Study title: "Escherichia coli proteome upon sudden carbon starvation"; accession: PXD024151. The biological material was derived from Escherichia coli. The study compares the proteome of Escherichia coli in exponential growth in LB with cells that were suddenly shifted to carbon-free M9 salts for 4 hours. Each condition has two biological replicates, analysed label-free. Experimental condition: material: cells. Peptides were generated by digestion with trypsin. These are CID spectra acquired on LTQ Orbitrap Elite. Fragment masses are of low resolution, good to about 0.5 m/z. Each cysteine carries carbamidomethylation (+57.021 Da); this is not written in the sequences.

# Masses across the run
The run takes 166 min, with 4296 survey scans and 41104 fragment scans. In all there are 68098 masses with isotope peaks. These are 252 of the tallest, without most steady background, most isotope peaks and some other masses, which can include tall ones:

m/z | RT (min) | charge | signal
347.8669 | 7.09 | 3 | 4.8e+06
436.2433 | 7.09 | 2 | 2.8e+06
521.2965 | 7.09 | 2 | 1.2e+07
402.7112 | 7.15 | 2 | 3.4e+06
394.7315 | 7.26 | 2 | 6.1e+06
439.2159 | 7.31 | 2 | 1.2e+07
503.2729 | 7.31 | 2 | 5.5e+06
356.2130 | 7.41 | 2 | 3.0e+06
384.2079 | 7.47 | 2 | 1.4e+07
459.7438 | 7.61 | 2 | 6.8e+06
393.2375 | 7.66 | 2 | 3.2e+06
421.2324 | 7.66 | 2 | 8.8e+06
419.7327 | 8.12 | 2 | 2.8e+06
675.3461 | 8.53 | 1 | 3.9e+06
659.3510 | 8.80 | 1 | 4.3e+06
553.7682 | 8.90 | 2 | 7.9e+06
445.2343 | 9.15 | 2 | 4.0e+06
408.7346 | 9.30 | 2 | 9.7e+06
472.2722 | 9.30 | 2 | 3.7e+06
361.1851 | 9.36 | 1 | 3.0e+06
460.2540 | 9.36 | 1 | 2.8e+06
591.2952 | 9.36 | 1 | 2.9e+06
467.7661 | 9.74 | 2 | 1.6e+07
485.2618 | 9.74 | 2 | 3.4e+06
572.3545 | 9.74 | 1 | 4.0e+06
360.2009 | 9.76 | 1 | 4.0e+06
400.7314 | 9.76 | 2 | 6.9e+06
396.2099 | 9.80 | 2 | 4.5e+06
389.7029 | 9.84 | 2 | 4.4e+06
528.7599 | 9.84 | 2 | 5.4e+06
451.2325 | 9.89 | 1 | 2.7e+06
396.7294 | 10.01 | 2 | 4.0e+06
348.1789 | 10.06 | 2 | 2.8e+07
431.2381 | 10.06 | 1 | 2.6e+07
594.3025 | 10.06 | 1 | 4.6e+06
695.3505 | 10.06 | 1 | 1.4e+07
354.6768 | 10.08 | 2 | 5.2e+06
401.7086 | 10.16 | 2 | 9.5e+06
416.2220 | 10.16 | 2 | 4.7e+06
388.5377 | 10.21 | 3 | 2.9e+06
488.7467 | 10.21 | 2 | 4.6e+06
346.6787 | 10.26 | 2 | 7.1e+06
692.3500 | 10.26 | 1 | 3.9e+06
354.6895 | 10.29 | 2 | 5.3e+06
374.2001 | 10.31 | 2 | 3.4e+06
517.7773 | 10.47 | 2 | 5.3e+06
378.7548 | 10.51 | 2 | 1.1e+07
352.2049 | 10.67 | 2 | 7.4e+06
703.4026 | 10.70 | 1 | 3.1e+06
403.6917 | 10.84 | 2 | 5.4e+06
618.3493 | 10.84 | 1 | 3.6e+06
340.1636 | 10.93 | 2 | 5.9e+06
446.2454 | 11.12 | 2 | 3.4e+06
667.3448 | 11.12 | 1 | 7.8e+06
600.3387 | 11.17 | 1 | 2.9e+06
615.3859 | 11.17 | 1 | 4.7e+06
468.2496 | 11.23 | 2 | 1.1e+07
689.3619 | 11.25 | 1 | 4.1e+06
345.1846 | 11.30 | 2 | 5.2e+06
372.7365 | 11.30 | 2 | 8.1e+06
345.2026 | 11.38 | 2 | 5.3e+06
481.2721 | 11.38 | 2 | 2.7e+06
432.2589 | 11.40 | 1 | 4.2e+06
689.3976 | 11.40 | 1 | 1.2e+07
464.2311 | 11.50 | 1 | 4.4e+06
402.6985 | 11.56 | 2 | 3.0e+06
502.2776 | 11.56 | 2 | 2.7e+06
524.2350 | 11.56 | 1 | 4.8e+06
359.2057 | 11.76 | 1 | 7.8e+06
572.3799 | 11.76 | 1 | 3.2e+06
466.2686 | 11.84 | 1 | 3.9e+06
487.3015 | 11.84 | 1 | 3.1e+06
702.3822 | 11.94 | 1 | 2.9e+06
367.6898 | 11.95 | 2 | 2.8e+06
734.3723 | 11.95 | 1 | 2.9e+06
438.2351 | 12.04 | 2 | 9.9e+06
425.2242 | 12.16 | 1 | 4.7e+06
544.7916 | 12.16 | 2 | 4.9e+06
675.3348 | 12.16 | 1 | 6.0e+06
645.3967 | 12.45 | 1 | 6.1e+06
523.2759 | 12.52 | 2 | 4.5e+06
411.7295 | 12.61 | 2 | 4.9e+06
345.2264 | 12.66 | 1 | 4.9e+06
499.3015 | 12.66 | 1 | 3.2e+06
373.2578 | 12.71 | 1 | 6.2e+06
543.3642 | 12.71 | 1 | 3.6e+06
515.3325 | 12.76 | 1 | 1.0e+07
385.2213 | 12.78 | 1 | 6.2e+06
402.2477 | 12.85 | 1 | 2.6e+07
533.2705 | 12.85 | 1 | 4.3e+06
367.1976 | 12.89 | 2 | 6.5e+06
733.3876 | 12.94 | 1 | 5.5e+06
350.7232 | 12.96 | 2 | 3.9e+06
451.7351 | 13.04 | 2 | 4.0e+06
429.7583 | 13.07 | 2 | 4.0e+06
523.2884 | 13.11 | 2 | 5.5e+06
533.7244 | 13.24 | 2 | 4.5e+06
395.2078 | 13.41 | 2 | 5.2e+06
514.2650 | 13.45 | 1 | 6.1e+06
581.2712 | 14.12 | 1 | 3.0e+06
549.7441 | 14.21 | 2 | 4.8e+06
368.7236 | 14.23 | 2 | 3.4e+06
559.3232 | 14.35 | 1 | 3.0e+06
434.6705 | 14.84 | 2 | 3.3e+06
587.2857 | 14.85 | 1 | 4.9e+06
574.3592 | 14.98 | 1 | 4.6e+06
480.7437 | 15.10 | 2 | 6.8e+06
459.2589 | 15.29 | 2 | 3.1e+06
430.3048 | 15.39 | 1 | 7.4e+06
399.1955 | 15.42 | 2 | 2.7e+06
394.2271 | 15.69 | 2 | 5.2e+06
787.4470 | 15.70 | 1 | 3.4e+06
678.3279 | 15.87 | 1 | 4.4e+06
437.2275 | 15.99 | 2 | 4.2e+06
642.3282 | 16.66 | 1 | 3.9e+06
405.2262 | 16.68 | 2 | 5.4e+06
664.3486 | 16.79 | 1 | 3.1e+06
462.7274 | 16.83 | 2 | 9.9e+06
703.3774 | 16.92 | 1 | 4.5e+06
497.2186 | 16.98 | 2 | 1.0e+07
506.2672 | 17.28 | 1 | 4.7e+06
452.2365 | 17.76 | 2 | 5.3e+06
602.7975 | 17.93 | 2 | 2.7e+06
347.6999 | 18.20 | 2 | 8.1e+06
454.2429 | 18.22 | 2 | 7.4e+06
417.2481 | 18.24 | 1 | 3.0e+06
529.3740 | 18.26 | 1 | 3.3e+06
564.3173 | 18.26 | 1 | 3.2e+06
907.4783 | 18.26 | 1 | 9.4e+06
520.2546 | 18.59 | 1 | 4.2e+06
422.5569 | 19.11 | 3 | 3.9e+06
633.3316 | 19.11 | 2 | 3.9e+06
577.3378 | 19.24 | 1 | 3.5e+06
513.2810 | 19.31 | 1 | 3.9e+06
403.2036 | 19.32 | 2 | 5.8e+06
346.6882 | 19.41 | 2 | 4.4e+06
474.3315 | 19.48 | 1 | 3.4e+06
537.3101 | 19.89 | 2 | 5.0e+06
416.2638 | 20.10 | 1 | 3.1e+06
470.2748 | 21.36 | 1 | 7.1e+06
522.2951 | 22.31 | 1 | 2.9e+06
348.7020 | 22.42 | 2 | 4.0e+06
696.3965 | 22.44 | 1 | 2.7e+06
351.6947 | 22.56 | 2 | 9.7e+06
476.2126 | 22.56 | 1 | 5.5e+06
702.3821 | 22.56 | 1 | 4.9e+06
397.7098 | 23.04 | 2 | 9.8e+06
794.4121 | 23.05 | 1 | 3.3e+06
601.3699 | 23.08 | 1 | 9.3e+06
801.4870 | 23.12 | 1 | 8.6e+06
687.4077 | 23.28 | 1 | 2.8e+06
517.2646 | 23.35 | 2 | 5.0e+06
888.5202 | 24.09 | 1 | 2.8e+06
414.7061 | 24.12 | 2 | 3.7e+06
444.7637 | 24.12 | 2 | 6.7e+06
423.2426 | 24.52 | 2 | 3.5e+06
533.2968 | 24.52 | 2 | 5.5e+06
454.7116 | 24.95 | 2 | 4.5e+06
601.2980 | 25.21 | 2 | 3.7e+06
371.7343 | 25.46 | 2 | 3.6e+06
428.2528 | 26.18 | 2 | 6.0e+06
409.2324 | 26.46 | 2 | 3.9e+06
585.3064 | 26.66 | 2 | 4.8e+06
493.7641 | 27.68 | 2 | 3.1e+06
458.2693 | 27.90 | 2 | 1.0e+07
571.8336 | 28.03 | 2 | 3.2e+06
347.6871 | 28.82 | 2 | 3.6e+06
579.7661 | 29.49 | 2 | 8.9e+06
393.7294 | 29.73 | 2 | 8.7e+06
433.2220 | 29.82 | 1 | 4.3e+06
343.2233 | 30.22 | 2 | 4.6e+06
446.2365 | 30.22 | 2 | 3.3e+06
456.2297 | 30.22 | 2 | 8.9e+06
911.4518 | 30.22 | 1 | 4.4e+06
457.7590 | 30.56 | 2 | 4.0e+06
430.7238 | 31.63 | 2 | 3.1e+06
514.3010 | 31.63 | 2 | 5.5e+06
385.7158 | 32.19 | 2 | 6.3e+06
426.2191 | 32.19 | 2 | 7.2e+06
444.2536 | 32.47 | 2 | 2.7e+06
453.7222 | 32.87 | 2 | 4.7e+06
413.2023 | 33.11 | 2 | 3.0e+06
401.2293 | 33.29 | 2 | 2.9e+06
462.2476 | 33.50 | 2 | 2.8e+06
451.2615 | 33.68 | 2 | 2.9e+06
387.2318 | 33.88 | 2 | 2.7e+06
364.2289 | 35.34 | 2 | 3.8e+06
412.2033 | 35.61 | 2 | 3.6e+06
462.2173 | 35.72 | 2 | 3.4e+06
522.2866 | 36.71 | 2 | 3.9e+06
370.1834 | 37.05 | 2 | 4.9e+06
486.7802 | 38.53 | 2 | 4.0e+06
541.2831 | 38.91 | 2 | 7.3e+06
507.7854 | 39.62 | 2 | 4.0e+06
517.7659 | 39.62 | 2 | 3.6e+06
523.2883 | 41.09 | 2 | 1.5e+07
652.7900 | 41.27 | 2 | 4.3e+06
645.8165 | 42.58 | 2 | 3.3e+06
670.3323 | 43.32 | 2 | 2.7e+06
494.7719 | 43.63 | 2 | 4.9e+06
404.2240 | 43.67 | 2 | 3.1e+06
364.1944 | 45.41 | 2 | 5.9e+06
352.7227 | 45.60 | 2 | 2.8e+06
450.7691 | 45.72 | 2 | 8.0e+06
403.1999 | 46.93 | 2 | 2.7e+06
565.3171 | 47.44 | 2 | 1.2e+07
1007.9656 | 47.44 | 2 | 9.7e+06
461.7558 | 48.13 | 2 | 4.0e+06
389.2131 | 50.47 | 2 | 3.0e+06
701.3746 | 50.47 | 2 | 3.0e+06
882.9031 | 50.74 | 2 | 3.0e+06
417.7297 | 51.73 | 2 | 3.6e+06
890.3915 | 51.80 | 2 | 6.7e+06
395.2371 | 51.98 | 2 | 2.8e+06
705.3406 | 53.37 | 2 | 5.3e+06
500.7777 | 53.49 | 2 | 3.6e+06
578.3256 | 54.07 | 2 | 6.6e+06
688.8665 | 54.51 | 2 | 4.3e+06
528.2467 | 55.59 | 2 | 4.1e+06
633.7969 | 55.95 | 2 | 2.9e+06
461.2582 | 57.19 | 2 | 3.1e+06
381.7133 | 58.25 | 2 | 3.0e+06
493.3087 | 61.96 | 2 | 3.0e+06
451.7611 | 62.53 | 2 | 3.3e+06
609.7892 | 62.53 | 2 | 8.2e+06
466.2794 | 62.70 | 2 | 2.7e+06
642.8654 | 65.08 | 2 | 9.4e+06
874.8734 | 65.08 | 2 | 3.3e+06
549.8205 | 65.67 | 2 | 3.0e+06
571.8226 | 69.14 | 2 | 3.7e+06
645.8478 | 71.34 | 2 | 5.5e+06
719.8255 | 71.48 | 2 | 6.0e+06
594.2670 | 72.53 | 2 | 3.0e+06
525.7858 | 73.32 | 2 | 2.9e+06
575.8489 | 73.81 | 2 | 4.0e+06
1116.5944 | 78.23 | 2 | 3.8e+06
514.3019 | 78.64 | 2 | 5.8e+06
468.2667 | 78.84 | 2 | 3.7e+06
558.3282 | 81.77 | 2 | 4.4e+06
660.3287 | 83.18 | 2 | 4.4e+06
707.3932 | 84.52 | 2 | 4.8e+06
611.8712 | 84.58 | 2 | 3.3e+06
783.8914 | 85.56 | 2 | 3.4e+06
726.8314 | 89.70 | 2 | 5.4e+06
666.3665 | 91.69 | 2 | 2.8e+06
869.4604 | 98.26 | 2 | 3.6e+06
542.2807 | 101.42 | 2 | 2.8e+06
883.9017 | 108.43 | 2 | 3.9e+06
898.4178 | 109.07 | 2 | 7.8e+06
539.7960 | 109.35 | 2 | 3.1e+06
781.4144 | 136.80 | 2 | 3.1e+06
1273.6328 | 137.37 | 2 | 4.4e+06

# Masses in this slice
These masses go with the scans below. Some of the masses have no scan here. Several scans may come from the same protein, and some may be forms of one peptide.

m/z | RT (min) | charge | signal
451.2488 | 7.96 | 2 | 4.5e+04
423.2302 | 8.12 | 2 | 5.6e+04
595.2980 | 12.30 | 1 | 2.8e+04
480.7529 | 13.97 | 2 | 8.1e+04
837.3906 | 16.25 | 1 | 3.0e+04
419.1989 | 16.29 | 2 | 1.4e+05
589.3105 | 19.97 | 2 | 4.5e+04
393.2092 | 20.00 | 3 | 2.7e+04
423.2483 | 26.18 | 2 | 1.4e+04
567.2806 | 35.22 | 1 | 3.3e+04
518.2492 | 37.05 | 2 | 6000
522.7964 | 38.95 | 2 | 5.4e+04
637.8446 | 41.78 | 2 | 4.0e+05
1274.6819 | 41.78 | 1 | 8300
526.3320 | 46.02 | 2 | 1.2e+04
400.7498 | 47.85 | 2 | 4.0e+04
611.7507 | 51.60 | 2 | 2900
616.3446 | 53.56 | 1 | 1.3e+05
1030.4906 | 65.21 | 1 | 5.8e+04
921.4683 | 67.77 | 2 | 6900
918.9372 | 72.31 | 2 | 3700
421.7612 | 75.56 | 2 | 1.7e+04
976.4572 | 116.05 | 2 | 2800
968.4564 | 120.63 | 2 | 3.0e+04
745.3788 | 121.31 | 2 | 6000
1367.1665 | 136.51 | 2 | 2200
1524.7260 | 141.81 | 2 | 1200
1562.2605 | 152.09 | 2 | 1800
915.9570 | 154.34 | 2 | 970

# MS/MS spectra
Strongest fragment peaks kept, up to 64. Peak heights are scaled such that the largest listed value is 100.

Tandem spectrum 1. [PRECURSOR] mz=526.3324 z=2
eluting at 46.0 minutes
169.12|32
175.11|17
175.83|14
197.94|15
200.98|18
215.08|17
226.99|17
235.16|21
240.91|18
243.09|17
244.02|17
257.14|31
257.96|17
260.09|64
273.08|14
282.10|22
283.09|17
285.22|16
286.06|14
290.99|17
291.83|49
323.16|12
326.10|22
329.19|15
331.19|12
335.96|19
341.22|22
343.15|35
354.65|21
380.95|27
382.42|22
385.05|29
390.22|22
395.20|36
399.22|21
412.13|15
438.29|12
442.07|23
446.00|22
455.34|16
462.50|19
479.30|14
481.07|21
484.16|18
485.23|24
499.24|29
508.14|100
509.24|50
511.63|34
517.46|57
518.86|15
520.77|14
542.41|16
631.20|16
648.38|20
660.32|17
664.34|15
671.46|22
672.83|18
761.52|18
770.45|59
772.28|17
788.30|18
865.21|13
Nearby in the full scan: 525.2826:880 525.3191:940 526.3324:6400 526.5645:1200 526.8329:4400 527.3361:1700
Likeliest peptide: PAIVEAKPVK
Assignment confidence: fairly confident, 95%
Source protein: Negative modulator of initiation of replication (seqA, P0AFY8)
Fragment assignments:
b2: 169.12
b3: 282.10
y3: 343.15
precursor-H2O++: 517.46
y5: 542.41
y6: 671.46
y7: 770.45

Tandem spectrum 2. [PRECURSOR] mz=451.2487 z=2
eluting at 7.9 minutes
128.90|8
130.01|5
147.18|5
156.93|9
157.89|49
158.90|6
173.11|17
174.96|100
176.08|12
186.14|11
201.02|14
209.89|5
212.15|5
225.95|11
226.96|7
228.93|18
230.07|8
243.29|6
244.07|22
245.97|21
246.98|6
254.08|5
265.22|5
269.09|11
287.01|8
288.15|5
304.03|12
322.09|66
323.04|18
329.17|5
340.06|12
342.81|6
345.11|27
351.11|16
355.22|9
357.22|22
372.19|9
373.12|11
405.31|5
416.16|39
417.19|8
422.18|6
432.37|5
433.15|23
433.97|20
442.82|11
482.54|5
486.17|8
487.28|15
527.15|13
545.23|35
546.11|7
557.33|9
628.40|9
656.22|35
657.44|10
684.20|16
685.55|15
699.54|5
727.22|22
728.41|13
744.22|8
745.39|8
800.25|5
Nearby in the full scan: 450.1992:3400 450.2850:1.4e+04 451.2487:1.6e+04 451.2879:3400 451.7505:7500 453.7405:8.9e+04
Likeliest peptide: AEREAVAR
Assignment confidence: confident, 99%
Source protein: Modulator of FtsH protease HflC (hflC, P0ABC5)
Fragment assignments:
y1-H2O: 156.93
y1: 174.96
b2: 201.02
y2: 245.97
a3: 329.17
b3-NH3: 340.06
y3: 345.11
y6++: 351.11
b3: 357.22
y4: 416.16
y4 M+1: 417.19
b4: 486.17
y5-H2O: 527.15
y5: 545.23
y5 M+1: 546.11
b6: 656.22
b7: 727.22
b7 M+1: 728.41

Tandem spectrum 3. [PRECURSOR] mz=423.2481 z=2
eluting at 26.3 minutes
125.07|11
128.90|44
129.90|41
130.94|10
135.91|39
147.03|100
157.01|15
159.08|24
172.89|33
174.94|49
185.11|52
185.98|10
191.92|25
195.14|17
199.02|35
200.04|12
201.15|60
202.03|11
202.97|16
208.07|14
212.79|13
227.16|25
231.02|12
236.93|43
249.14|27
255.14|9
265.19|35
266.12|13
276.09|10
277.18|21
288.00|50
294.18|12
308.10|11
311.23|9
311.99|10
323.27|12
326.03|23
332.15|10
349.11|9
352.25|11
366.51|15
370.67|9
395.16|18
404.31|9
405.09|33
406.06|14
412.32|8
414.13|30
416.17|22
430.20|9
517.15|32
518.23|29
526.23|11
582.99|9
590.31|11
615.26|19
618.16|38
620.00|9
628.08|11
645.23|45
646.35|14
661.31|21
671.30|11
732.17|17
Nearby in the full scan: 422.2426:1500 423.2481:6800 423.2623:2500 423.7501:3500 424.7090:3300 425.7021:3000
Likeliest peptide: LSQTQLR
Assignment confidence: confident, 99%
Source protein: DNA polymerase III subunit delta (holA, P28630)
Fragment assignments:
y1-H2O: 157.01
a2: 172.89
y1: 174.94
y2: 288.00
b3-NH3: 311.99
y5++: 323.27
precursor-H2O++: 414.13
y3: 416.17
y4: 517.15
y5: 645.23
y5 M+1: 646.35
b6: 671.30
y6: 732.17

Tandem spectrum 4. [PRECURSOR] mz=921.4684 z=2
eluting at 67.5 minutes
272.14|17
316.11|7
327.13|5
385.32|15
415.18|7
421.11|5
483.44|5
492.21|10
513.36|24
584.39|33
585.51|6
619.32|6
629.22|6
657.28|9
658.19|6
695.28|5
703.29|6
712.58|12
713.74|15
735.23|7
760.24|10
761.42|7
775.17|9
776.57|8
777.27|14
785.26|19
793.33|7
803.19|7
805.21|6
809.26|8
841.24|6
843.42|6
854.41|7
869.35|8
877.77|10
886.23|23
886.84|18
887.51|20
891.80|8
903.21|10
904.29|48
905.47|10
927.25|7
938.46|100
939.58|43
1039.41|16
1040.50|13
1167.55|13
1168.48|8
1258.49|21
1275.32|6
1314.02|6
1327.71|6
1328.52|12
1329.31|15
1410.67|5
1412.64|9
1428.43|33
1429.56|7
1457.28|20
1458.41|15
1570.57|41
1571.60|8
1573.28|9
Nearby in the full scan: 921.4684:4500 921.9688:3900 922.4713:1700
Likeliest peptide: SVQVTCQTPEQAQLPR
Assignment confidence: confident, 99%
Source protein: DNA polymerase III subunit delta (holA, P28630)
Fragment assignments:
y2: 272.14
y3: 385.32
y4: 513.36
y5 or y10++: 584.39
b6-H2O: 657.28
y6-NH3: 695.28
y6: 712.58
a7: 775.17
b7-H2O: 785.26
b7: 803.19
y7: 841.24
y15++: 877.77
b8-H2O: 886.23
b8: 904.29
b8 M+1: 905.47
y8: 938.46
y8 M+1: 939.58
y9: 1039.41
y9 M+1: 1040.50
y10: 1167.55
y10 M+1: 1168.48
b11: 1258.49
y11: 1327.71
b12: 1329.31
y12-H2O: 1410.67
y12: 1428.43
b14: 1570.57
b14 M+1: 1571.60

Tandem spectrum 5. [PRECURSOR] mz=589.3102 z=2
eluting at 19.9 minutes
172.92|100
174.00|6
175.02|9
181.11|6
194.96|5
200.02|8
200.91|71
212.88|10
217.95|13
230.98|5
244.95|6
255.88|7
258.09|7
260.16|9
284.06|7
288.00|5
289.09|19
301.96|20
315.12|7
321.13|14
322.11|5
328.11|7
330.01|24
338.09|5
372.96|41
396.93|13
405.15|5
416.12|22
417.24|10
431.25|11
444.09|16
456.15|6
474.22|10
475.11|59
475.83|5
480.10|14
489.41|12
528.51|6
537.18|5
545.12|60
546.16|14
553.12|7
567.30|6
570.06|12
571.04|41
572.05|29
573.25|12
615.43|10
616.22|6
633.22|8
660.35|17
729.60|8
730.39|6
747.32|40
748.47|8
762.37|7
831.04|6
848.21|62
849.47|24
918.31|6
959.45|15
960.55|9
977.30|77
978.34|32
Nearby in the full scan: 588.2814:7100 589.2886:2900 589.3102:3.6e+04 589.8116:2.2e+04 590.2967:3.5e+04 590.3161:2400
Likeliest peptide: TVETSDERLK
Assignment confidence: confident, 99%
Source protein: Uncharacterized protein YhiI (yhiI, P37626)
Fragment assignments:
a2: 172.92
b2: 200.91
y2: 260.16
a3: 301.96
b3: 330.01
y3: 416.12
b4: 431.25
y8++: 489.41
y4: 545.12
y4 M+1: 546.16
b6: 633.22
y5: 660.35
y6: 747.32
y6 M+1: 748.47
y7: 848.21
b8: 918.31
y8: 977.30
y8 M+1: 978.34

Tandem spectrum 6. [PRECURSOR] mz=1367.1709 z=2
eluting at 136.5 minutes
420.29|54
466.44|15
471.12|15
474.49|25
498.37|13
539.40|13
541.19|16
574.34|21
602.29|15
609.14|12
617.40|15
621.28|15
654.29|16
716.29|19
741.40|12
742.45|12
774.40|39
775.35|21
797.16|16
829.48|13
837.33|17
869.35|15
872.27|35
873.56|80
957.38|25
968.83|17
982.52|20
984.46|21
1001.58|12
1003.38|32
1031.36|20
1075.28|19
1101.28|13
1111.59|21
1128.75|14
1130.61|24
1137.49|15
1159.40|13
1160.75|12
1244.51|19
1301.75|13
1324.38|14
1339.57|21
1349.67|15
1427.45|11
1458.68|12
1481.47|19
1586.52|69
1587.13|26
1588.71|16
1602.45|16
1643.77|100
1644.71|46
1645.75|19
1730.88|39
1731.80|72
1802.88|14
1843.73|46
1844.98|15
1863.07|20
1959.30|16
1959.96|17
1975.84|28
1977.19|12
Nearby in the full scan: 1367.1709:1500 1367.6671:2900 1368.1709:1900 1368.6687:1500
Likeliest peptide: ATGMNVNAMLSGPMGGDQQVGALISEGK
Assignment confidence: fairly confident, 90%
Source protein: Methylglyoxal synthase (mgsA, P0A732)
Fragment assignments:
y4: 420.29
b6: 574.34
b8-H2O: 741.40
y8: 774.40
y8 M+1: 775.35
b9-H2O: 872.27
y9: 873.56
y10-NH3: 984.46
y10: 1001.58
b10: 1003.38
y11-H2O: 1111.59
b13 or y12: 1244.51
y13: 1301.75
y16: 1586.52
y17: 1643.77
y17 M+1: 1644.71
y18: 1730.88
y19: 1843.73
b20: 1959.96

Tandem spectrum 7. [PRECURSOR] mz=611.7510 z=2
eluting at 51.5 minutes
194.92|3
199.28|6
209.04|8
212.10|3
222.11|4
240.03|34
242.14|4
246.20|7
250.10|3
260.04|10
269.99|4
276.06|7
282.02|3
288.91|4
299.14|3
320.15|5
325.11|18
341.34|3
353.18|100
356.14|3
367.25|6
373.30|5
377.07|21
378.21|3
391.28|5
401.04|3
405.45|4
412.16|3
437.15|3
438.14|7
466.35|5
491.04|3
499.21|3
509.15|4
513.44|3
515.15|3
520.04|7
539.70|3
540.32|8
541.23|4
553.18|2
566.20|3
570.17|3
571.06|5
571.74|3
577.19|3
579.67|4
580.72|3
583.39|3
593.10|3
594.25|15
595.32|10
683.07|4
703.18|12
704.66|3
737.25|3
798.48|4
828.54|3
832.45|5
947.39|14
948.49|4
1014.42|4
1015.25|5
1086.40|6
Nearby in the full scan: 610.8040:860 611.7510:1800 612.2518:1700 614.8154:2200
Likeliest peptide: M[Oxidation]QDEYYMAR
Assignment confidence: confident, 99%
Source protein: Riboflavin biosynthesis protein RibD (ribD, P25539)
Fragment assignments:
y2: 246.20
b2: 276.06
y3: 377.07
y3 M+1: 378.21
b3: 391.28
b4: 520.04
y4: 540.32
y4 M+1: 541.23
y5: 703.18
y6: 832.45
y7: 947.39
y7 M+1: 948.49

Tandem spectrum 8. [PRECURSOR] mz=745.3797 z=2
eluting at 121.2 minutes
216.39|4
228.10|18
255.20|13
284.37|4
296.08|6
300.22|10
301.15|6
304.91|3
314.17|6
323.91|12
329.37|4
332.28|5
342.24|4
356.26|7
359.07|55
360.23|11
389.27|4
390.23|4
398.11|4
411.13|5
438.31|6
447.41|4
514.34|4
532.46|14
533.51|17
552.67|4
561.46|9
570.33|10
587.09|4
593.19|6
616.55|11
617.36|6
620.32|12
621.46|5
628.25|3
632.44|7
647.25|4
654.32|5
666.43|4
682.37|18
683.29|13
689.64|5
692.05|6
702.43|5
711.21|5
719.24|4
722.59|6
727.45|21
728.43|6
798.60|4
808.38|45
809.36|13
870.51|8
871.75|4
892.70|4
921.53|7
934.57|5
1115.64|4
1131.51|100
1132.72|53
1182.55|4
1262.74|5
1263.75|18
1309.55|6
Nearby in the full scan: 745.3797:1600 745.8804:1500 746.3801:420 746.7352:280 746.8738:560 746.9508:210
Likeliest peptide: NLMPLLGMGGETEK
Assignment confidence: fairly confident, 90%
Source protein: Uncharacterized chaperone protein YegD (yegD, P36928)
Fragment assignments:
b2: 228.10
b3-NH3: 342.24
b3: 359.07
b3 M+1: 360.23
b4-H2O: 438.31
y6: 620.32
y6 M+1: 621.46
a6: 654.32
b6: 682.37
y8: 808.38
y8 M+1: 809.36
b8: 870.51
y9: 921.53
y11: 1131.51
y12: 1262.74

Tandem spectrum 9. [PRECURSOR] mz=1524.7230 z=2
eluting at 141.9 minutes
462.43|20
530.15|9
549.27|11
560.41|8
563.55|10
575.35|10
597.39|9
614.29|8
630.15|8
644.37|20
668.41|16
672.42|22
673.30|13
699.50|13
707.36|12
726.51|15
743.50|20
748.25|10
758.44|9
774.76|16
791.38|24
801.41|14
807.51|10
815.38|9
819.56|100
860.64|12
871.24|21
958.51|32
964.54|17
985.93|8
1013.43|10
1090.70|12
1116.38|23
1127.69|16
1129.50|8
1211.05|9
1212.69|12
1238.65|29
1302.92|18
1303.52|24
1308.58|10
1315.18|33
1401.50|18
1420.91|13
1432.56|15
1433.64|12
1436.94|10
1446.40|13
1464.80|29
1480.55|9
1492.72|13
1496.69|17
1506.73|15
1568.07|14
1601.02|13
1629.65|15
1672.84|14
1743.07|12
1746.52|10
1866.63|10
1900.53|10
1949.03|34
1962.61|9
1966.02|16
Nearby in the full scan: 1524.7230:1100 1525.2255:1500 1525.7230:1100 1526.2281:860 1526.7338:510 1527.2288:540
Likeliest peptide: GYQLIMLPPECSPPLDDAETTAAWMNK
Assignment confidence: tentative, 60%
Alternative assignments: EWM[Oxidation]DRLMSWGLVDTFRHANPQTADR, doubtful, 15%; anything else, doubtful, 25%
Source protein: Lipid A biosynthesis lauroyltransferase (lpxL, P0ACV1), if the peptide is right
Fragment assignments for the leading candidate:
b4: 462.43
y4-H2O: 560.41
b5: 575.35
b7-H2O: 801.41
b7: 819.56
a9: 985.93
b11: 1302.92
y26++: 1496.69

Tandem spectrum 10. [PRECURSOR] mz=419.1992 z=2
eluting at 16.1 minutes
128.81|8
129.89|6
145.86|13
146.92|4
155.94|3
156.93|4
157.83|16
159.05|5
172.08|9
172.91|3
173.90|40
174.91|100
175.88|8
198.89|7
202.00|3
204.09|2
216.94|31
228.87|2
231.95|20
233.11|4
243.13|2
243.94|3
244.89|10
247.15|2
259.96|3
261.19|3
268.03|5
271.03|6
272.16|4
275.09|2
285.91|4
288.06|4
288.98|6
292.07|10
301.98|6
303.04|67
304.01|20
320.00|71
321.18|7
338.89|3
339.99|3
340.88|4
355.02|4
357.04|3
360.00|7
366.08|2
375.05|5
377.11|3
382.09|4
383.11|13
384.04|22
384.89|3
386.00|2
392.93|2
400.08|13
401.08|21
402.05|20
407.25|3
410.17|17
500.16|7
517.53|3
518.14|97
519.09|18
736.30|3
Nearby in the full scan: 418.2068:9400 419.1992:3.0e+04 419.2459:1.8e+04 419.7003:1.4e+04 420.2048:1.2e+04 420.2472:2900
Likeliest peptide: MTSSAGQR
Assignment confidence: fairly confident, 90%
Source protein: Pyruvate formate-lyase 2-activating enzyme (pflC, P32675)
Fragment assignments:
y1: 174.91
a3: 292.07
b3-H2O: 301.98
y2: 303.04
b3: 320.00
y3: 360.00
precursor-H2O++: 410.17
y5-H2O: 500.16
y5: 518.14
y5 M+1: 519.09

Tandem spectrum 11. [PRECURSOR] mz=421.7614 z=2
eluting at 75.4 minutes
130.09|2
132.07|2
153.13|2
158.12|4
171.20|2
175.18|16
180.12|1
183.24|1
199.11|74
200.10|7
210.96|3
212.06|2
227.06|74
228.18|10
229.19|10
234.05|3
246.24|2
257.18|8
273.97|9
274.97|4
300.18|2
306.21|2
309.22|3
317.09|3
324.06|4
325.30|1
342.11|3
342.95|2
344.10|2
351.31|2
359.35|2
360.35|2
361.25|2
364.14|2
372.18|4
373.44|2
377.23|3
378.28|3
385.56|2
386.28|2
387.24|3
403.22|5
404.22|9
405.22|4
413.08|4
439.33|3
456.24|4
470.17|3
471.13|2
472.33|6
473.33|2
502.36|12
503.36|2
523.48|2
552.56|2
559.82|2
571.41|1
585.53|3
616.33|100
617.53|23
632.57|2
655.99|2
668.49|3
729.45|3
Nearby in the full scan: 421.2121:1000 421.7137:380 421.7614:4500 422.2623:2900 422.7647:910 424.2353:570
Likeliest peptide: LLNDLVR
Assignment confidence: confident, 99%
Source protein: Uncharacterized chaperone protein YegD (yegD, P36928)
Fragment assignments:
y1-NH3: 158.12
y1: 175.18
a2: 199.11
b2: 227.06
y2-NH3: 257.18
y2: 273.97
b3-NH3: 324.06
y3: 387.24
b4: 456.24
y4: 502.36
y4 M+1: 503.36
y5: 616.33
b6: 668.49
y6: 729.45

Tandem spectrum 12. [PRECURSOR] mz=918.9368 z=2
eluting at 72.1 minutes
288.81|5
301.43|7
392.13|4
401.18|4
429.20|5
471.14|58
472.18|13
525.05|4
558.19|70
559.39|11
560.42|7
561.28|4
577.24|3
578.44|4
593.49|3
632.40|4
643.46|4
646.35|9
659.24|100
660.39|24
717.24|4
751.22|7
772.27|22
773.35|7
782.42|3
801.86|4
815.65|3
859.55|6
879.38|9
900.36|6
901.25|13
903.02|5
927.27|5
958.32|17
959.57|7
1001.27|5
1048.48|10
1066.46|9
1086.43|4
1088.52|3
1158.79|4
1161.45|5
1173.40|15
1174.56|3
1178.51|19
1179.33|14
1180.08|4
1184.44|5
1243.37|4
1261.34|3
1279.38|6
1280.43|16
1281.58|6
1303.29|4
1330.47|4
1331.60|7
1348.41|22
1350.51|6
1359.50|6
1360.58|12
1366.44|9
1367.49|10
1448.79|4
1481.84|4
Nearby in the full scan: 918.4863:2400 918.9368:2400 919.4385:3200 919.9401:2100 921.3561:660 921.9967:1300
Likeliest peptide: TAM[Oxidation]ASGESQWITSPQAR
Assignment confidence: confident, 99%
Source protein: Riboflavin biosynthesis protein RibD (ribD, P25539)
Fragment assignments:
y4: 471.14
y4 M+1: 472.18
y5: 558.19
y5 M+1: 559.39
b7-H2O: 646.35
y6: 659.24
y6 M+1: 660.39
b8: 751.22
y7: 772.27
y7 M+1: 773.35
b9: 879.38
y8: 958.32
b10-NH3: 1048.48
y9: 1086.43
b11-NH3: 1161.45
y10: 1173.40
y10 M+1: 1174.56
b11: 1178.51
b11 M+1: 1179.33
b12-H2O: 1261.34
b12: 1279.38
b13-H2O: 1348.41
y12: 1359.50
b13: 1366.44

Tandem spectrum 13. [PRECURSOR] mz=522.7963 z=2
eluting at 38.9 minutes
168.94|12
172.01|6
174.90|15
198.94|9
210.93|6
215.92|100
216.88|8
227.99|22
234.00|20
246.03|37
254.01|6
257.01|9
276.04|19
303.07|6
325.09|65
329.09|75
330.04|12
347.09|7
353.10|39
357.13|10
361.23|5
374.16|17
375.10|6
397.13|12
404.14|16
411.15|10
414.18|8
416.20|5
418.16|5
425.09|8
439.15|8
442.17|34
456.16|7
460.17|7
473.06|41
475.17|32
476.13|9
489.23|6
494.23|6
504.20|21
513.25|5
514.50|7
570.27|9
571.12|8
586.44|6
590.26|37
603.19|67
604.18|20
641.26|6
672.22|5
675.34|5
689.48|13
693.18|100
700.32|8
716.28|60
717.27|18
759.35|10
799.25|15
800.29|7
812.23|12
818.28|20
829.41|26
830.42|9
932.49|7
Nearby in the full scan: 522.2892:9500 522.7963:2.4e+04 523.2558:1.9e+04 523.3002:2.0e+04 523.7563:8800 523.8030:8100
Likeliest peptide: TNIIQAQTR
Assignment confidence: confident, 99%
Source protein: Uncharacterized protein YhiI (yhiI, P37626)
Fragment assignments:
y1: 174.90
b2-NH3: 198.94
b2: 215.92
y2: 276.04
b3: 329.09
y3: 404.14
a4: 414.18
b4-NH3: 425.09
b4: 442.17
y4: 475.17
y4 M+1: 476.13
b5: 570.27
y5: 603.19
y5 M+1: 604.18
b6: 641.26
y6: 716.28
y6 M+1: 717.27
y7: 829.41
y7 M+1: 830.42

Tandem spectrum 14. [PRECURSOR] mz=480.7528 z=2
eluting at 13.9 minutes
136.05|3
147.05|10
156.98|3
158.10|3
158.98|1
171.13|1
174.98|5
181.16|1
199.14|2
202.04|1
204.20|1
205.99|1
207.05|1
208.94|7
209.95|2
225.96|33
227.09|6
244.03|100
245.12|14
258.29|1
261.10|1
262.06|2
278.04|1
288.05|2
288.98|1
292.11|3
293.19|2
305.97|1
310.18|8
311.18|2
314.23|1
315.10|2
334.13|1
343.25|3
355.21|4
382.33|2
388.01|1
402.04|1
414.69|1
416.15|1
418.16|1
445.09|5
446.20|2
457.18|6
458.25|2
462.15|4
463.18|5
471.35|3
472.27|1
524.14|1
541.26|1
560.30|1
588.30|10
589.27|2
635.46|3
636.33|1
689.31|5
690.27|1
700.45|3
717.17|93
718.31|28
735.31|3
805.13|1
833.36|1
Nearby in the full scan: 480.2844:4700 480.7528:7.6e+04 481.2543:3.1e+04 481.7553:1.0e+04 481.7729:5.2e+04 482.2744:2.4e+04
Likeliest peptide: RSVNMEPK
Assignment confidence: confident, 99%
Source protein: Succinate dehydrogenase flavoprotein subunit (sdhA, P0AC43)
Fragment assignments:
y1: 147.05
b2-H2O or y2-H2O: 225.96
y2 or b2: 244.03
a3: 315.10
b3: 343.25
y3-H2O: 355.21
b4: 457.18
b4 M+1: 458.25
b5: 588.30
b5 M+1: 589.27
a6: 689.31
y6 or b6: 717.17

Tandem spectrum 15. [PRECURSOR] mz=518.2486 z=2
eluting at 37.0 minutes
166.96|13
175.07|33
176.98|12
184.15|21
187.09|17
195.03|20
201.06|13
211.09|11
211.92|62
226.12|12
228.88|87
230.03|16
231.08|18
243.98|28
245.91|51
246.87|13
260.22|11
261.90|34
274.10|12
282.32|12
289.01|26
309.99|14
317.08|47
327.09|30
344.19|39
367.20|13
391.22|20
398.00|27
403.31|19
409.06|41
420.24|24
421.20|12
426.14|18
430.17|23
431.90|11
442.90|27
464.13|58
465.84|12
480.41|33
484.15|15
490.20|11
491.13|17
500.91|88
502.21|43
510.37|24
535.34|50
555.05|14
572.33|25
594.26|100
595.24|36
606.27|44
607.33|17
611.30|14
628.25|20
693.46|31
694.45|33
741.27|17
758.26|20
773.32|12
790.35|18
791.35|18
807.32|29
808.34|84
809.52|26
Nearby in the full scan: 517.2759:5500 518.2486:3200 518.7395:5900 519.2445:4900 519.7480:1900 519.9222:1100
Likeliest peptide: GENEAAFAAR
Assignment confidence: confident, 99%
Source protein: Exodeoxyribonuclease I (sbcB, P04995)
Fragment assignments:
y1: 175.07
b2: 187.09
y2: 245.91
y3: 317.08
b4: 430.17
y4: 464.13
y5: 535.34
y6: 606.27
y6 M+1: 607.33
b8: 790.35

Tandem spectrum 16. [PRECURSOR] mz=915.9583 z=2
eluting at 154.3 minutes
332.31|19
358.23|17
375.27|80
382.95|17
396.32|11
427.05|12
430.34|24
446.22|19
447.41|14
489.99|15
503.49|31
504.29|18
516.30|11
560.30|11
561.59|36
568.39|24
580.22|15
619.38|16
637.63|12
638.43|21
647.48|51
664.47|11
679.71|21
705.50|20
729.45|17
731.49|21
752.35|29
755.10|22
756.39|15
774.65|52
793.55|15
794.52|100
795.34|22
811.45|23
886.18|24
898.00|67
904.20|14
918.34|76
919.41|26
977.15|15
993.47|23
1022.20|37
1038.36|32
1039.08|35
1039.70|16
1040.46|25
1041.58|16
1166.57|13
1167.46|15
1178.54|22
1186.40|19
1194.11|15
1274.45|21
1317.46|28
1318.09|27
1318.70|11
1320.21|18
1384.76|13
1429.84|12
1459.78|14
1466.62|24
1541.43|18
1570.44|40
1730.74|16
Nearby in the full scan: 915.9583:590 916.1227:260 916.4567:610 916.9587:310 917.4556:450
Likeliest peptide: GTIIEMFNMFSGGALSR
Assignment confidence: confident, 99%
Source protein: Protein translocase subunit SecY (secY, P0AGA4)
Fragment assignments:
y3-NH3: 358.23
y3: 375.27
y4: 446.22
y5: 503.49
y6: 560.30
y7: 647.48
b7-H2O: 774.65
y8: 794.52
y8 M+1: 795.34
y10: 1039.70
b10-H2O: 1166.57
b10-NH3: 1167.46
y12: 1317.46

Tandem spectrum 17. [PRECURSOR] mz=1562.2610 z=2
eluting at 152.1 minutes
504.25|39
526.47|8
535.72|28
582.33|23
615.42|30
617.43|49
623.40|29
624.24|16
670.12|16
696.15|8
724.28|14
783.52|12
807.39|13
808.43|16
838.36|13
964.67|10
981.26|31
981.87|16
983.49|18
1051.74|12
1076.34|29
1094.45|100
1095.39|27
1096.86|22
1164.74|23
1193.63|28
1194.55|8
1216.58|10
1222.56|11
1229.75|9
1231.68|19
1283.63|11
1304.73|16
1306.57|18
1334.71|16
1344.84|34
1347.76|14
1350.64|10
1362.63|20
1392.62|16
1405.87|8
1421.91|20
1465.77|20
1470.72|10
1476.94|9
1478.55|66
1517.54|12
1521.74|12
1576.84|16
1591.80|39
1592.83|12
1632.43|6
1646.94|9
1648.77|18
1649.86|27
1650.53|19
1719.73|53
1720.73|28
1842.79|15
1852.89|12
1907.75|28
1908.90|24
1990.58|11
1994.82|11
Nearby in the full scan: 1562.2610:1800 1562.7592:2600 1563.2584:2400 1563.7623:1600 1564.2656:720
Likeliest peptide: LGAALGADPATFMGMAGLGDLVLTCTDNQSR
Assignment confidence: fairly confident, 90%
Source protein: Glycerol-3-phosphate dehydrogenase [NAD(P)+] (gpsA, P0A6S9)
Fragment assignments:
y4: 504.25
y8: 981.26
y9: 1094.45
y9 M+1: 1095.39
y10: 1193.63
y10 M+1: 1194.55
b13: 1216.58
y11: 1306.57
y27++: 1405.87
y13: 1478.55
y14: 1591.80
y14 M+1: 1592.83
y15: 1648.77
y16: 1719.73
y16 M+1: 1720.73
y18: 1907.75
y18 M+1: 1908.90

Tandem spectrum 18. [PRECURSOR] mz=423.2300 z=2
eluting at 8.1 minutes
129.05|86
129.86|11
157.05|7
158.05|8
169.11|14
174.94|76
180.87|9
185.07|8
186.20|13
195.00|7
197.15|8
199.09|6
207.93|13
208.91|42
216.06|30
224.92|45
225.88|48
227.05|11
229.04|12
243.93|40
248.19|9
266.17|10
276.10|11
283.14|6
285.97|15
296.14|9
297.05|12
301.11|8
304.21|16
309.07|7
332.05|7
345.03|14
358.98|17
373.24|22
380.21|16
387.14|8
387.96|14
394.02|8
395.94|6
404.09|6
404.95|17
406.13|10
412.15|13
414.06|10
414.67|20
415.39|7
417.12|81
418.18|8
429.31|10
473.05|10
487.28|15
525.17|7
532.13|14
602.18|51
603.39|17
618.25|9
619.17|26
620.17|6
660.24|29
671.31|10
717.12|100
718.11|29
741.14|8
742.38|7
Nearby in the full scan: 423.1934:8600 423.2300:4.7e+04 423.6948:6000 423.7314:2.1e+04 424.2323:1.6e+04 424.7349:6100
Likeliest peptide: KGQDIER
Assignment confidence: confident, 99%
Source protein: Right origin-binding protein (rob, P0ACI1)
Fragment assignments:
y1-H2O: 157.05
y1: 174.94
b3-H2O: 296.14
b3-NH3: 297.05
b4-NH3: 412.15
precursor-H2O++: 414.06
y3: 417.12
y3 M+1: 418.18
b5-NH3: 525.17
y4: 532.13
y5: 660.24
b6: 671.31
y6: 717.12
y6 M+1: 718.11

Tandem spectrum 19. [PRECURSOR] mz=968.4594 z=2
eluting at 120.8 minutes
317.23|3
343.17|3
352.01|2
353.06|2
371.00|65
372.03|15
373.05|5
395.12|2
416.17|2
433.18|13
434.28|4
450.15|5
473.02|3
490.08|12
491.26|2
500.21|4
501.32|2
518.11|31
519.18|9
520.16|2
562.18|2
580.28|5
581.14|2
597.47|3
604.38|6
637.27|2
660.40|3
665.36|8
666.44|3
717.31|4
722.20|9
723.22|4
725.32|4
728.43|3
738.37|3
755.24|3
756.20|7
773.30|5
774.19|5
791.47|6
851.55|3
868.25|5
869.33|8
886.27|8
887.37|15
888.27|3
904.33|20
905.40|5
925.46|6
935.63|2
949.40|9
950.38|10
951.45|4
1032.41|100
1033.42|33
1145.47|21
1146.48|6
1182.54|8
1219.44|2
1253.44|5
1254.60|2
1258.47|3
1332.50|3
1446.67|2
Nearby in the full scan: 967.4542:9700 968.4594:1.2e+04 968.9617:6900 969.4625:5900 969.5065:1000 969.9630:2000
Likeliest peptide: MENDSTLLPSMLCAPTR
Assignment confidence: confident, 99%
Source protein: Uncharacterized chaperone protein YegD (yegD, P36928)
Fragment assignments:
b4-NH3: 473.02
b4: 490.08
b4 M+1: 491.26
y6: 717.31
b7-H2O: 773.30
b8-H2O: 886.27
b8-NH3: 887.37
b8-NH3 M+1: 888.27
b8: 904.33
b8 M+1: 905.40
y9: 1032.41
y9 M+1: 1033.42
y10: 1145.47
y10 M+1: 1146.48
b11: 1219.44
b12: 1332.50
y13: 1446.67

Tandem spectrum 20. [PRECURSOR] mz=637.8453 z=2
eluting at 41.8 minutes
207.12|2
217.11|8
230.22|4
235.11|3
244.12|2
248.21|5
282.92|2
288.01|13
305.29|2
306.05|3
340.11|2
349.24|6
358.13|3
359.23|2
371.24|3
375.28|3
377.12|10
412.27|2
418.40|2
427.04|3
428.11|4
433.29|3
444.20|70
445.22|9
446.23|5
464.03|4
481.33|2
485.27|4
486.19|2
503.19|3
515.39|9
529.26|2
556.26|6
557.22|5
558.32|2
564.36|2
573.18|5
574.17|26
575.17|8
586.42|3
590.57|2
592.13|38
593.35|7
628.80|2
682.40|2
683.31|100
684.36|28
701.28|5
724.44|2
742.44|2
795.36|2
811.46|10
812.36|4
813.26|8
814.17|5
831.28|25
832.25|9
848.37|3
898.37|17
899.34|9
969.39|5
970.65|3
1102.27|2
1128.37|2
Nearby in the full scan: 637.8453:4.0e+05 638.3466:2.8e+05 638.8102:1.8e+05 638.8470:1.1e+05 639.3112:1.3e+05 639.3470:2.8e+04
Likeliest peptide: FSAASQPAAPVTK
Assignment confidence: confident, 99%
Source protein: Negative modulator of initiation of replication (seqA, P0AFY8)
Fragment assignments:
b2-H2O: 217.11
y2-H2O: 230.22
b2: 235.11
y2: 248.21
b3-H2O: 288.01
b3: 306.05
a4: 349.24
b4: 377.12
y4: 444.20
y4 M+1: 445.22
b5: 464.03
y10++: 485.27
y5: 515.39
b6-H2O: 574.17
y6: 586.42
b6: 592.13
y7: 683.31
y7 M+1: 684.36
y8: 811.46
y8 M+1: 812.36
b9-H2O: 813.26
b9: 831.28
b9 M+1: 832.25
y9: 898.37
y9 M+1: 899.34
y10: 969.39

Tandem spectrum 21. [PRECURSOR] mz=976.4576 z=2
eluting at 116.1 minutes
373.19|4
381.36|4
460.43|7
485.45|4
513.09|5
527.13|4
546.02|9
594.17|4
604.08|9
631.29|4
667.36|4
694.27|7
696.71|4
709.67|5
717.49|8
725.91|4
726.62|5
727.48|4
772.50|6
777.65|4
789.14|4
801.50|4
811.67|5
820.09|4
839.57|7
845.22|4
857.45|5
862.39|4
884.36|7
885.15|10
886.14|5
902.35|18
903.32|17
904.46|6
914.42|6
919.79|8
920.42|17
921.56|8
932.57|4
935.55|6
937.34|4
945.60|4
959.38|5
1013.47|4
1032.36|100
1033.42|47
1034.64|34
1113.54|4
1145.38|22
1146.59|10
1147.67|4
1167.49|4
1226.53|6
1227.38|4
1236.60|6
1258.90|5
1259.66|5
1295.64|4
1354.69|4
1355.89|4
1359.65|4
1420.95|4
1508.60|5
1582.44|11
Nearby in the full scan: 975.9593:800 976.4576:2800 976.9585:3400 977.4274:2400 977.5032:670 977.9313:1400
Relative to scan 19, the neutral mass is about 16.00 Da heavier. The peaks in common include that scan's y6, y9 and y10. Moved by the same mass: scan 19's b8 to 920.42.
Likeliest peptide: M[Oxidation]ENDSTLLPSMLCAPTR
Assignment confidence: confident, 99%
Source protein: Uncharacterized chaperone protein YegD (yegD, P36928)
Fragment assignments:
y5: 604.08
b6: 694.27
y6: 717.49
b8-H2O: 902.35
b8: 920.42
b8 M+1: 921.56
y8: 935.55
y9: 1032.36
y9 M+1: 1033.42
y10: 1145.38
y12: 1359.65
b13: 1508.60

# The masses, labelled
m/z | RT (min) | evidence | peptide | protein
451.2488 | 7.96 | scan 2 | AEREAVAR | hflC
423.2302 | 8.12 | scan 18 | KGQDIER | rob
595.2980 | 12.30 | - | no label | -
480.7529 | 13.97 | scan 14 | RSVNMEPK | sdhA
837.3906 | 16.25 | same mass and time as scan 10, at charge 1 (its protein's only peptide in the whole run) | MTSSAGQR | pflC (rests on one peptide)
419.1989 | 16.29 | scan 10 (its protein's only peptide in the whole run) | MTSSAGQR | pflC (rests on one peptide)
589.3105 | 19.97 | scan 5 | TVETSDERLK | yhiI
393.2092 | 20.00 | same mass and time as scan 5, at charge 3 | TVETSDERLK | yhiI
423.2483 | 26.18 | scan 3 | LSQTQLR | holA
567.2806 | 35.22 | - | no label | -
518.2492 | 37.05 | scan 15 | GENEAAFAAR | sbcB
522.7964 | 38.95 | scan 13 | TNIIQAQTR | yhiI
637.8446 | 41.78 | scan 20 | FSAASQPAAPVTK | seqA
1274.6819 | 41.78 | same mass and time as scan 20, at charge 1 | FSAASQPAAPVTK | seqA
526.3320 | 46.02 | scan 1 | PAIVEAKPVK | seqA
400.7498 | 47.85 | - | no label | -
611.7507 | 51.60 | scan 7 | M[Oxidation]QDEYYMAR | ribD
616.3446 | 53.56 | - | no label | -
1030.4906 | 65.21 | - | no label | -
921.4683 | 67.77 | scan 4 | SVQVTCQTPEQAQLPR | holA
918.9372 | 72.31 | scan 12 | TAM[Oxidation]ASGESQWITSPQAR | ribD
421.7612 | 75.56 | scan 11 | LLNDLVR | yegD
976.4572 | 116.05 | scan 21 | M[Oxidation]ENDSTLLPSMLCAPTR | yegD
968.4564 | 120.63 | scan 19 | MENDSTLLPSMLCAPTR | yegD
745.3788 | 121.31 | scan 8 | NLMPLLGMGGETEK | yegD
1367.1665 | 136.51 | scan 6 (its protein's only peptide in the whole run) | ATGMNVNAMLSGPMGGDQQVGALISEGK | mgsA (rests on one peptide)
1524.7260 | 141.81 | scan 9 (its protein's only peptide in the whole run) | GYQLIMLPPECSPPLDDAETTAAWMNK (uncertain) | lpxL, if the peptide is right (rests on one peptide)
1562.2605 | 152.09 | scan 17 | LGAALGADPATFMGMAGLGDLVLTCTDNQSR | gpsA
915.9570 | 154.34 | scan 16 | GTIIEMFNMFSGGALSR | secY

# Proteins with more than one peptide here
- Scans 1 and 20: 2 peptides of Negative modulator of initiation of replication (seqA, P0AFY8). These scans cover residues 35-47 and 54-63 of its 181 residues.
- Scans 3 and 4: 2 peptides of DNA polymerase III subunit delta (holA, P28630). These scans cover residues 134-149 and 293-299 of its 343 residues.
- Scans 5 and 13: 2 peptides of Uncharacterized protein YhiI (yhiI, P37626). These scans cover residues 186-194 and 297-306 of its 355 residues.
- Scans 7 and 12: 2 peptides of Riboflavin biosynthesis protein RibD (ribD, P25539). These scans cover residues 1-9 and 161-177 of its 367 residues.
- Scans 8, 11, 19 and 21: 3 peptides of Uncharacterized chaperone protein YegD (yegD, P36928). These scans cover residues 27-43, 263-276 and 308-314 of its 450 residues.